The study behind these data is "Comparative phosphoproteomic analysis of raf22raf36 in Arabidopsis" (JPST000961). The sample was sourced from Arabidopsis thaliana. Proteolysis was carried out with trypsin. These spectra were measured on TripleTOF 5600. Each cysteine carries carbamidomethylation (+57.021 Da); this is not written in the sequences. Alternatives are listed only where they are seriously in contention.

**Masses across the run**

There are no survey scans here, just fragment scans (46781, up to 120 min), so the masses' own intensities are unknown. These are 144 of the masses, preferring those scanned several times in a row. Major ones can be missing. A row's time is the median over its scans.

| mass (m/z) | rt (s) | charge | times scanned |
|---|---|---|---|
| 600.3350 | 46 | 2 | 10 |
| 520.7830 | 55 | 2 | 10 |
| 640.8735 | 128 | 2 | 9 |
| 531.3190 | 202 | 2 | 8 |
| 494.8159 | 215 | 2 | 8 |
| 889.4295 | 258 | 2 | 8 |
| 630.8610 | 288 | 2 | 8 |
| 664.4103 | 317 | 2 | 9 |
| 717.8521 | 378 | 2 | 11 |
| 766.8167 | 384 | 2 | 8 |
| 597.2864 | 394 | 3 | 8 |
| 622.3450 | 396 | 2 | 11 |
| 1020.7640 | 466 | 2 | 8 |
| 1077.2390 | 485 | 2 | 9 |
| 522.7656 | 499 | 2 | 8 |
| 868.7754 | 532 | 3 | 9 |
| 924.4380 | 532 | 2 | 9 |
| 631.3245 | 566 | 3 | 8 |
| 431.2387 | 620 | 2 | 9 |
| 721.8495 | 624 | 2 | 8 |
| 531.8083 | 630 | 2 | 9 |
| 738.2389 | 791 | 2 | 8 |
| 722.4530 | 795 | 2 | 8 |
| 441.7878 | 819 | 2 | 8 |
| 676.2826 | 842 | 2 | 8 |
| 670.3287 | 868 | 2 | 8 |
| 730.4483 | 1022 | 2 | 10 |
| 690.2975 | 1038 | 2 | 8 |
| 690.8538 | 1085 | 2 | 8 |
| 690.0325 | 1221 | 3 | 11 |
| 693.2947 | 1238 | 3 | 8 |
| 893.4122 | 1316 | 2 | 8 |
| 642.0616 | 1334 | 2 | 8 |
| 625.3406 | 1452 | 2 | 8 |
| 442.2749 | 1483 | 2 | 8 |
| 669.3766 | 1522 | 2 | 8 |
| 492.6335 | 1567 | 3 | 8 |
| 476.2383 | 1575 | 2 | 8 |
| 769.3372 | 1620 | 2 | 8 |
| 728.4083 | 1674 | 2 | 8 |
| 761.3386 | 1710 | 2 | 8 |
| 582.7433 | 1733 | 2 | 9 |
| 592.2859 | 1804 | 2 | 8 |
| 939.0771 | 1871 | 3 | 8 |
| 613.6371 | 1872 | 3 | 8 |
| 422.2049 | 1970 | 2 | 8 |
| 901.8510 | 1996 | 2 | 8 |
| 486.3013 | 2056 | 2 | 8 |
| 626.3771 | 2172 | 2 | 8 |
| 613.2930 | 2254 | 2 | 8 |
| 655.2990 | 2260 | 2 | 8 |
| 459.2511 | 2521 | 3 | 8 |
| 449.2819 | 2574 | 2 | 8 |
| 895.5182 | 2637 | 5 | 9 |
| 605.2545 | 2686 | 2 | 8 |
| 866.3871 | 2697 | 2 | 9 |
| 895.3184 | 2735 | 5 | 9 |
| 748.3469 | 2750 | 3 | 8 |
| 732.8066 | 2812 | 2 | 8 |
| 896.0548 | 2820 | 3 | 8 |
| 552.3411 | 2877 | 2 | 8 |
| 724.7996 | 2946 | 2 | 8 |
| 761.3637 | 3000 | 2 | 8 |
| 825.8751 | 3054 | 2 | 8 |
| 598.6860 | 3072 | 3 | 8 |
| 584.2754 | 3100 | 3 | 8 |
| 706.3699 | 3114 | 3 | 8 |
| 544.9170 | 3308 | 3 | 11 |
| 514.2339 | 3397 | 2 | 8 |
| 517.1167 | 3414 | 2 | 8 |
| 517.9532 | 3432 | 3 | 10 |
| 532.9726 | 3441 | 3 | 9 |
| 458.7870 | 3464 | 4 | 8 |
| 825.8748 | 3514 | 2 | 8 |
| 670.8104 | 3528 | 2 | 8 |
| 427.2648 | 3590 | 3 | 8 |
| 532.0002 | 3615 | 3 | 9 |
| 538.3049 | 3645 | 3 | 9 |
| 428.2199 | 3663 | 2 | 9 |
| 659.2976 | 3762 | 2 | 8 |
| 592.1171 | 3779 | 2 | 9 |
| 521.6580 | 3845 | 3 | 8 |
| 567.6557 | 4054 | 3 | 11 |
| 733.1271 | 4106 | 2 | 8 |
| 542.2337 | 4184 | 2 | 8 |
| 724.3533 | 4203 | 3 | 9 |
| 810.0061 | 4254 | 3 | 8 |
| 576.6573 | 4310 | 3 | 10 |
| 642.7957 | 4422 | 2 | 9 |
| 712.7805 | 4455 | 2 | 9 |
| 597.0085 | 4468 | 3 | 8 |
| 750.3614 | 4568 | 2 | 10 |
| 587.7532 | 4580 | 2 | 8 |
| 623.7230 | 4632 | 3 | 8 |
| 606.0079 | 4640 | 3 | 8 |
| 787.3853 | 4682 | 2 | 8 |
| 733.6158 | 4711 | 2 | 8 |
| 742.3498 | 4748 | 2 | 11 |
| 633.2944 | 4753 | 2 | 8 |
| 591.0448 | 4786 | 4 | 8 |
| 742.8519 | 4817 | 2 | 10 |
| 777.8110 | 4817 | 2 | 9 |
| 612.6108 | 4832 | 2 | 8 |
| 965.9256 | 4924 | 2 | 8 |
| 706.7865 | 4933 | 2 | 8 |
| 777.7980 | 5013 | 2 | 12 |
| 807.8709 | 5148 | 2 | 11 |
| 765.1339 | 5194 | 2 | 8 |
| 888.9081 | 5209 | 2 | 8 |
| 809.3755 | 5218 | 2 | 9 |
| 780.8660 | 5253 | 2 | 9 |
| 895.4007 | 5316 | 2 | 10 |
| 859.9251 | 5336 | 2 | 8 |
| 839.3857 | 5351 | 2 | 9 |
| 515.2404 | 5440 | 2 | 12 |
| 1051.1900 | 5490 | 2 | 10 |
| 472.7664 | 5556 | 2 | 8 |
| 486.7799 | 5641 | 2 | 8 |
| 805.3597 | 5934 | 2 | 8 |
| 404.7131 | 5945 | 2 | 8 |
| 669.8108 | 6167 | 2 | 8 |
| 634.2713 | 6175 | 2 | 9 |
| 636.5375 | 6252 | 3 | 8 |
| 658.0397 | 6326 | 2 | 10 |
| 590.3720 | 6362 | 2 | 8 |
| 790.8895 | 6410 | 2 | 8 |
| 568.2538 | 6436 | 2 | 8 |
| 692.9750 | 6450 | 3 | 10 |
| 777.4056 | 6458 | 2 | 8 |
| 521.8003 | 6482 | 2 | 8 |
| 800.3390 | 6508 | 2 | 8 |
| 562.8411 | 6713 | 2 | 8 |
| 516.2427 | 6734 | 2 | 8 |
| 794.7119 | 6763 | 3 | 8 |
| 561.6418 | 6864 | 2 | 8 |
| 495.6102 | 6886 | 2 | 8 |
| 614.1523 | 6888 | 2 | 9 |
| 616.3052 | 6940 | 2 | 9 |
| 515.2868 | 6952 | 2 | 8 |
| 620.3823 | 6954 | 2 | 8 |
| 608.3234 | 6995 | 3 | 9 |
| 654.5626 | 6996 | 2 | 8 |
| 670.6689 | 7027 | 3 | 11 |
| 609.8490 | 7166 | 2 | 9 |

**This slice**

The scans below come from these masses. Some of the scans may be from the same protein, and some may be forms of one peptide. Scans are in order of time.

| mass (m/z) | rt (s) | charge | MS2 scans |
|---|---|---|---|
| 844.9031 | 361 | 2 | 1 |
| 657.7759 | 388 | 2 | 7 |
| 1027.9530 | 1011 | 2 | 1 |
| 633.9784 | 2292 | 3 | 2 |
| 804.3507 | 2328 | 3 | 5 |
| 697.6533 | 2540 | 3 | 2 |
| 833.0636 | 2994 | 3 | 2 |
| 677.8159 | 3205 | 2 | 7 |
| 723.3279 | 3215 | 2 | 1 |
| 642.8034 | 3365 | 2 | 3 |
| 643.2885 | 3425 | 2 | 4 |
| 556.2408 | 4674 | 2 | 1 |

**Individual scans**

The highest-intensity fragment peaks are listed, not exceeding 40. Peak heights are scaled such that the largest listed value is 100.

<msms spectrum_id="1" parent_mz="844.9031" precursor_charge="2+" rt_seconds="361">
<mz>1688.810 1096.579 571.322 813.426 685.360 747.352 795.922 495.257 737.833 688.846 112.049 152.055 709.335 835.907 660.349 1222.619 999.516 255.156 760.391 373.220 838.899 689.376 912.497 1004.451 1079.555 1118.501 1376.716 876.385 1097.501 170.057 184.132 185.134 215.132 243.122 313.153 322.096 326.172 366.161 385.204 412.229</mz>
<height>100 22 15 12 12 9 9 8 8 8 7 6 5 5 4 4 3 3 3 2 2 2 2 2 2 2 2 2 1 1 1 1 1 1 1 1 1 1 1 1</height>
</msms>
Interpretation: LTGPGS[+79.9663]PSVQNPTPTR
Estimated probability: 98%
Protein: Mediator of RNA polymerase II transcription subunit 4 (MED4, Q9LZ00)
Explained peaks: internal-NPT 313.153 | y3 373.220 | b6-H3PO4 495.257 | y5 571.322 | y13-H3PO4++ 660.349 | y6 685.360 | y14-H3PO4++ 688.846 | y13++ 709.335 | y14++ 737.833 | prec-H3PO4++ 795.922 | y7 813.426 | prec-H2O++ 835.907 | b9 876.385 | y8 912.497 | y9 999.516 | b10 1004.451 | y10-NH3 1079.555 | y10 1096.579 | b11 1118.501 | y12-H3PO4 1222.619 | y14-H3PO4 1376.716 | prec 1688.810

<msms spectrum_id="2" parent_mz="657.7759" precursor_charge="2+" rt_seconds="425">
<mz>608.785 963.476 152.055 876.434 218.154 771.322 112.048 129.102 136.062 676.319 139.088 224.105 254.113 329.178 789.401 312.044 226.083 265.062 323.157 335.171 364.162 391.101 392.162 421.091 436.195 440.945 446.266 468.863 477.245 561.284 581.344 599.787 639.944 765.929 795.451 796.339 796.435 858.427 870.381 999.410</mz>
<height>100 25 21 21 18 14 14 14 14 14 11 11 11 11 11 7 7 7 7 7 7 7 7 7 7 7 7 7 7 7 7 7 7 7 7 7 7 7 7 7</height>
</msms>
Interpretation: S[+79.9663]PSSSLDDVEAK
Estimated probability: 95%
Protein: Dem-like protein (At4g33400, Q9SZB7)
Explained peaks: y1-H2O 129.102 | y2 218.154 | b3-H3PO4 254.113 | b2 265.062 | y3-H2O 329.178 | y4 446.266 | y5 561.284 | prec-H3PO4++ 608.785 | y6 676.319 | b8-H3PO4 771.322 | y7 789.401 | y8-H2O 858.427 | b9-H3PO4 870.381 | y8 876.434 | y9 963.476 | b10-H3PO4 999.410

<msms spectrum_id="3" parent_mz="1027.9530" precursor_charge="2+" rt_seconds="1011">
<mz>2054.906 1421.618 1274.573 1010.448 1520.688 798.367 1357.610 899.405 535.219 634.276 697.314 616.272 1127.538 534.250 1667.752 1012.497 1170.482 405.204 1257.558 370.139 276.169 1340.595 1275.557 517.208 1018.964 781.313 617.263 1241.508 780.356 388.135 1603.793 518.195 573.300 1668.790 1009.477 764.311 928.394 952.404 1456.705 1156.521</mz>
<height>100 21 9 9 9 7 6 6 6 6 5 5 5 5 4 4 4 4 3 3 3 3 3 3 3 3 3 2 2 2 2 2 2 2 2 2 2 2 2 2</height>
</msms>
Interpretation: DGSQFVFM[+15.9949]DLTTYEETR
Estimated probability: 99%
Protein: Elongation factor P (EF-P) family protein (At3g08740, A0A654F590)
Explained peaks: y2 276.169 | b4-H2O 370.139 | y3 405.204 | b5-H2O 517.208 | b5-NH3 518.195 | y4 534.250 | b5 535.219 | b6-H2O 616.272 | b6-NH3 617.263 | b6 634.276 | y5 697.314 | b7-NH3 764.311 | y6-H2O 780.356 | y6 798.367 | y7 899.405 | b8 928.394 | y8 1012.497 | prec-H2O++ 1018.964 | y9 1127.538 | b11 1257.558 | y10 1274.573 | b12-H2O 1340.595 | y11 1421.618 | y12-CH4SO 1456.705 | y12 1520.688 | y13 1667.752 | prec 2054.906

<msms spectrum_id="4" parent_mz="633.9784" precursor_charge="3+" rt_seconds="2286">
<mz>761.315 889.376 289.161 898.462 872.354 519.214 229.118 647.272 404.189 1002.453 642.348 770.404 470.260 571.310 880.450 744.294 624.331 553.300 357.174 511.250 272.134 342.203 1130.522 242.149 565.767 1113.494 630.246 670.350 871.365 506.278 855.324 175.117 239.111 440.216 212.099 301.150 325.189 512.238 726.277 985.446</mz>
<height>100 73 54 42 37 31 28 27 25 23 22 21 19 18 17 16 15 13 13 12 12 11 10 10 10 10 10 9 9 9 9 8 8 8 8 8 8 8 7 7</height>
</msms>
Interpretation: IDLQTAQQLQNQDDNR
Estimated probability: 99%
Protein: 12S seed storage protein CRA1 (CRA1, P15455)
Explained peaks: y1 175.117 | b2 229.118 | internal-LQ 242.149 | y2-NH3 272.134 | y2 289.161 | internal-QTA 301.150 | b3 342.203 | internal-DLQ 357.174 | y3 404.189 | b4 470.260 | y4 519.214 | b5-H2O 553.300 | y9++ 565.767 | b5 571.310 | b6-H2O 624.331 | y5-NH3 630.246 | b6 642.348 | y5 647.272 | y6-NH3 744.294 | y6 761.315 | b7 770.404 | y7-H2O 871.365 | y7-NH3 872.354 | b8-H2O 880.450 | y7 889.376 | b8 898.462 | y8-NH3 985.446 | y8 1002.453 | y9-NH3 1113.494 | y9 1130.522

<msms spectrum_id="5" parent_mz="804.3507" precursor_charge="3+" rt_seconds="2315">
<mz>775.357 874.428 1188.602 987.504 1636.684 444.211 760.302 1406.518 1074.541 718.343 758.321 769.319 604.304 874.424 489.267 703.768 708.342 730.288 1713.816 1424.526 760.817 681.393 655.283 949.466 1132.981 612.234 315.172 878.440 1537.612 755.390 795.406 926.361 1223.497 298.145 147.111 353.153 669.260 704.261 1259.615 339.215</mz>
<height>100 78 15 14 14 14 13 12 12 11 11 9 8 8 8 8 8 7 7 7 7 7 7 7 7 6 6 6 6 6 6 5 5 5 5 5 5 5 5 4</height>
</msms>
Interpretation: NSLESGNGS[+79.9663]PEANSLVGNDENVK
Estimated probability: 90%
Not ruled out: NSLES[+79.9663]GNGSPEANSLVGNDENVK (confidence 10%)
The site of the modification is ambiguous.
Protein: Proline-rich spliceosome-associated (PSP) family protein / zinc knuckle (CCHC-type) family protein (MBB18.15, Q93YW4)
Explained peaks (first sequence): y1 147.111 | b3-NH3 298.145 | b3 315.172 | b4 444.211 | y4 489.267 | y5 604.304 | y6 718.343 | y7-NH3 758.321 | y7 775.357 | y8 874.428 | y9 987.504 | y10 1074.541 | y11 1188.602 | y12 1259.615 | b14-H2O 1406.518 | b14 1424.526 | b15 1537.612 | b16 1636.684

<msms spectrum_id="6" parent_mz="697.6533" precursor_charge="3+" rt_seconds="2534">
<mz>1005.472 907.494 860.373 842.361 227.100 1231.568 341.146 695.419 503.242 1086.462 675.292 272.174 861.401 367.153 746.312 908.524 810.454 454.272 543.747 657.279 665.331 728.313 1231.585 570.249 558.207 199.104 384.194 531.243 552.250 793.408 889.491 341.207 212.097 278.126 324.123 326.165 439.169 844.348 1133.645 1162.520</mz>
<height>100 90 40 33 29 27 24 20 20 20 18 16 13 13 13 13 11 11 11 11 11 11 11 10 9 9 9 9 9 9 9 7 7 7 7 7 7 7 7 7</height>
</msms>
Interpretation: QTTAEGSANPEPDQILS[+79.9663]PR
Estimated probability: 99%
Protein: Probable purine permease 18 (PUP18, Q9C508)
Explained peaks: internal-PE 227.100 | y2 272.174 | internal-NPE 341.146 | b4-H2O 384.194 | y3 439.169 | y4-H3PO4 454.272 | y8++ 503.242 | b5 531.243 | y4 552.250 | b6-H2O 570.249 | b7-H2O 657.279 | y5 665.331 | b7 675.292 | y6-H3PO4 695.419 | b8-H2O 728.313 | y6 793.408 | y7-H3PO4 810.454 | b9-H2O 842.361 | b9 860.373 | y8-H3PO4 907.494 | y8 1005.472 | b11 1086.462 | y10 1231.568

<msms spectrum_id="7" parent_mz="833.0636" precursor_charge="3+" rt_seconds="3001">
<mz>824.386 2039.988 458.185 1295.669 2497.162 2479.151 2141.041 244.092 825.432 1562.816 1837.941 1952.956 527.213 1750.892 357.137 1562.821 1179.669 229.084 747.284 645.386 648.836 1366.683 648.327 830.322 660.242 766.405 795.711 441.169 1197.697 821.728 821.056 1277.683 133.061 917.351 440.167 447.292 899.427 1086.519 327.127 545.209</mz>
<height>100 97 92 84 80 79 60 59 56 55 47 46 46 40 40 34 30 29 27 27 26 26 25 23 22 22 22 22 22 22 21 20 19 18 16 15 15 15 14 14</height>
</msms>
Interpretation: [+42.0106]-ADQTSDSTSPVAPLSVSS[+79.9663]PTATKK
Estimated probability: 60%
Not ruled out: [+42.0106]-ADQTSDSTSPVAPLSVS[+79.9663]SPTATKK (confidence 35%)
The site of the modification is ambiguous.
Protein: Uveal autoantigen with coiled-coil/ankyrin (DL3935W, A0A1P8B3W0)
Explained peaks (first sequence): b2 229.084 | internal-DQ 244.092 | b3 357.137 | b4-NH3 441.169 | y4 447.292 | b4 458.185 | b5-H2O 527.213 | y6 645.386 | y12++ 648.327 | b6 660.242 | b7 747.284 | y16++ 825.432 | b8-H2O 830.322 | y8 899.427 | b9-H2O 917.351 | y12-H3PO4 1197.697 | y12 1295.669 | y13 1366.683 | y15 1562.821 | y17 1750.892 | y18 1837.941 | y19 1952.956 | y20 2039.988 | y21 2141.041 | prec 2497.162

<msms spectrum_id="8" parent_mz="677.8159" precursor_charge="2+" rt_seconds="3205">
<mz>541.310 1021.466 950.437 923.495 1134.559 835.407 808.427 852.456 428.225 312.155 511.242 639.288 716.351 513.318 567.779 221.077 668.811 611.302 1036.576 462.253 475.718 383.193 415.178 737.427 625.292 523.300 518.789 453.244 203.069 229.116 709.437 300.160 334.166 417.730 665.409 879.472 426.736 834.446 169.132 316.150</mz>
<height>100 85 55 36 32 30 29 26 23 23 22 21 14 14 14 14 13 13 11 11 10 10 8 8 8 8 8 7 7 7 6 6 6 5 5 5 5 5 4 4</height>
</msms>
Interpretation: RTTS[+79.9663]LPVDAIDS
Estimated probability: 45%
Not ruled out: RTT[+79.9663]SLPVDAIDS (confidence 30%); RT[+79.9663]TSLPVDAIDS (confidence 20%)
The site of the modification is ambiguous.
Protein: Serine/threonine-protein kinase WNK1 (WNK1, Q9CAV6)
Explained peaks (first sequence): y2-H2O 203.069 | y2 221.077 | internal-PVD 312.155 | y3-H2O 316.150 | y3 334.166 | internal-PVDA 383.193 | b8-H3PO4++ 426.736 | b4-H3PO4 428.225 | b9-H3PO4++ 462.253 | b8++ 475.718 | b9++ 511.242 | b10-H3PO4++ 518.789 | b5-H3PO4 541.310 | b10++ 567.779 | internal-PVDAID 611.302 | b11++ 625.292 | b5 639.288 | prec-H2O++ 668.811 | y7 716.351 | b7-H3PO4 737.427 | b7 835.407 | b8-H3PO4 852.456 | b9-H3PO4 923.495 | b8 950.437 | b9 1021.466 | b10-H3PO4 1036.576 | b10 1134.559

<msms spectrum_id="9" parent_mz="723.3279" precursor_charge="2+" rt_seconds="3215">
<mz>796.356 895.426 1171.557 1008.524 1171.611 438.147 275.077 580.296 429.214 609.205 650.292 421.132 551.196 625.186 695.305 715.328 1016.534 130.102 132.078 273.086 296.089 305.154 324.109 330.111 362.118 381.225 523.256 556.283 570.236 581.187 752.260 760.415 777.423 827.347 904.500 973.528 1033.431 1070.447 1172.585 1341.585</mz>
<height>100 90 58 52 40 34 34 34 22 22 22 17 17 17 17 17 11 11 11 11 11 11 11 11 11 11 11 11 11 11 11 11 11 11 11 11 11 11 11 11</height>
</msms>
Interpretation: NCYIVTDGFSGGR
Estimated probability: 99%
Protein: Calcium sensing receptor, chloroplastic (CAS, Q9FN48)
Explained peaks: b2 275.077 | b3 438.147 | y5 523.256 | b5 650.292 | y7 695.305 | y8 796.356 | y9 895.426 | y10 1008.524 | b9 1070.447 | y11 1171.557

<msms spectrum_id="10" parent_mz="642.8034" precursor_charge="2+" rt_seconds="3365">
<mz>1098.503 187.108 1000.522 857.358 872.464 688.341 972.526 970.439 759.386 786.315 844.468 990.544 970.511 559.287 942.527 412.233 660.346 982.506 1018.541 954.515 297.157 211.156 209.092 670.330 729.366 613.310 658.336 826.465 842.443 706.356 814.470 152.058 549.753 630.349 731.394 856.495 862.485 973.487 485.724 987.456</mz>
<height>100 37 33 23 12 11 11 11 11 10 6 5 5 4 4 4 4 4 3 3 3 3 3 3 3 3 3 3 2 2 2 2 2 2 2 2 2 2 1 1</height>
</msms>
Interpretation: RVSS[+79.9663]FEALQPA
Estimated probability: 60%
Not ruled out: RVS[+79.9663]SFEALQPA (confidence 40%)
The site of the modification is ambiguous.
Protein: Uncharacterized protein (AN1_LOCUS6532, A0A654EU67)
Explained peaks (first sequence): y2 187.108 | y3-H2O 297.157 | b4-H3PO4 412.233 | b8++ 485.724 | b9++ 549.753 | b6-H3PO4 688.341 | b7-H3PO4 759.386 | b6 786.315 | b7 857.358 | b8-H3PO4 872.464 | b8 970.439 | b9-H3PO4 1000.522 | b9 1098.503

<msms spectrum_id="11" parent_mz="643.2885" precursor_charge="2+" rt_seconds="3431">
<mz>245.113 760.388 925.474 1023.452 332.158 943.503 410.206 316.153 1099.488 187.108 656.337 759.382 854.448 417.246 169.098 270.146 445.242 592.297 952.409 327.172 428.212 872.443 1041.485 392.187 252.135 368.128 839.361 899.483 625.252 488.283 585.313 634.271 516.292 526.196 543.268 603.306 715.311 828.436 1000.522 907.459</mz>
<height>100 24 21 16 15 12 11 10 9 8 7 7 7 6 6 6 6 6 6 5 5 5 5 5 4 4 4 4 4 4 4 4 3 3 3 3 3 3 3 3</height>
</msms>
Interpretation: S[+79.9663]TVGTPAYIAPE
Estimated probability: 65%
Not ruled out: ST[+79.9663]VGTPAYIAPE (confidence 30%)
The site of the modification is ambiguous.
Protein: Serine/threonine-protein kinase SRK2B (SRK2B, Q9C958) (or a close relative)
Explained peaks (first sequence): internal-PA 169.098 | y2 245.113 | b3-H3PO4 270.146 | y3 316.153 | b4-H3PO4 327.172 | b3 368.128 | b5-H3PO4 428.212 | b5 526.196 | y5 592.297 | b8-H3PO4 759.382 | y7 760.388 | b9-H3PO4 872.443 | b10-H3PO4 943.503 | b9-H2O 952.409 | b10-H2O 1023.452 | b10 1041.485

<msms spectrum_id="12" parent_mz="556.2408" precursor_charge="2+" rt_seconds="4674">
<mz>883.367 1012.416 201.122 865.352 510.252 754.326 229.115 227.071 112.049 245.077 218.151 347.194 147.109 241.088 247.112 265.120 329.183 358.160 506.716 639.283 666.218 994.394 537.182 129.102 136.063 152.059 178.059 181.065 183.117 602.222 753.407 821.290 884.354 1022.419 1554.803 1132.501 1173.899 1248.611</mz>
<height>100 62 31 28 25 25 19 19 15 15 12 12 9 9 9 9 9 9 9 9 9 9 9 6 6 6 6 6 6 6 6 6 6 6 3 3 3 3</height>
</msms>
Interpretation: VEEDEYEAK
Estimated probability: 99%
Protein: Eukaryotic translation initiation factor 3 subunit B (TIF3B1, Q9C5Z1)
Explained peaks: y1-H2O 129.102 | a2 201.122 | y2 218.151 | b2 229.115 | internal-ED 245.077 | y3-H2O 329.183 | y3 347.194 | b3 358.160 | y8++ 506.716 | y4 510.252 | internal-EDEY 537.182 | b5 602.222 | y6 754.326 | y7-H2O 865.352 | y7 883.367 | y8-H2O 994.394 | y8 1012.416

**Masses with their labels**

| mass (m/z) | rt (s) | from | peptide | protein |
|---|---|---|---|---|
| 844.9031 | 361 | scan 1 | LTGPGS[+79.9663]PSVQNPTPTR | MED4 |
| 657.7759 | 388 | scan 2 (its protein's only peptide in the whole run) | S[+79.9663]PSSSLDDVEAK | Dem-like protein (Q9SZB7) (rests on one peptide) |
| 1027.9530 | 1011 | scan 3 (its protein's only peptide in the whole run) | DGSQFVFM[+15.9949]DLTTYEETR | Elongation factor P (EF-P) family protein (A0A654F590) (rests on one peptide) |
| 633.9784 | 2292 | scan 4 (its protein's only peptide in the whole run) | IDLQTAQQLQNQDDNR | CRA1 (rests on one peptide) |
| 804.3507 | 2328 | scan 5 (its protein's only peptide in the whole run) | NSLESGNGS[+79.9663]PEANSLVGNDENVK (site uncertain) | MBB18.15 (rests on one peptide) |
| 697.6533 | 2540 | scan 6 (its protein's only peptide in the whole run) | QTTAEGSANPEPDQILS[+79.9663]PR | PUP18 (rests on one peptide) |
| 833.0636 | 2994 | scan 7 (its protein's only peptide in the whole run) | [+42.0106]-ADQTSDSTSPVAPLSVSS[+79.9663]PTATKK (site uncertain) | Uveal autoantigen with coiled-coil/ankyrin (A0A1P8B3W0) (rests on one peptide) |
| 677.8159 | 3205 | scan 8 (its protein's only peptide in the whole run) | RTTS[+79.9663]LPVDAIDS (site uncertain) | WNK1 (rests on one peptide) |
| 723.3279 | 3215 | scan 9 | NCYIVTDGFSGGR | CAS |
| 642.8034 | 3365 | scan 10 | RVSS[+79.9663]FEALQPA (site uncertain) | Uncharacterized protein (A0A654EU67) |
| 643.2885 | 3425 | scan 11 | S[+79.9663]TVGTPAYIAPE (site uncertain) | SRK2B (or a close relative) |
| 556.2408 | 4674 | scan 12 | VEEDEYEAK | TIF3B1 |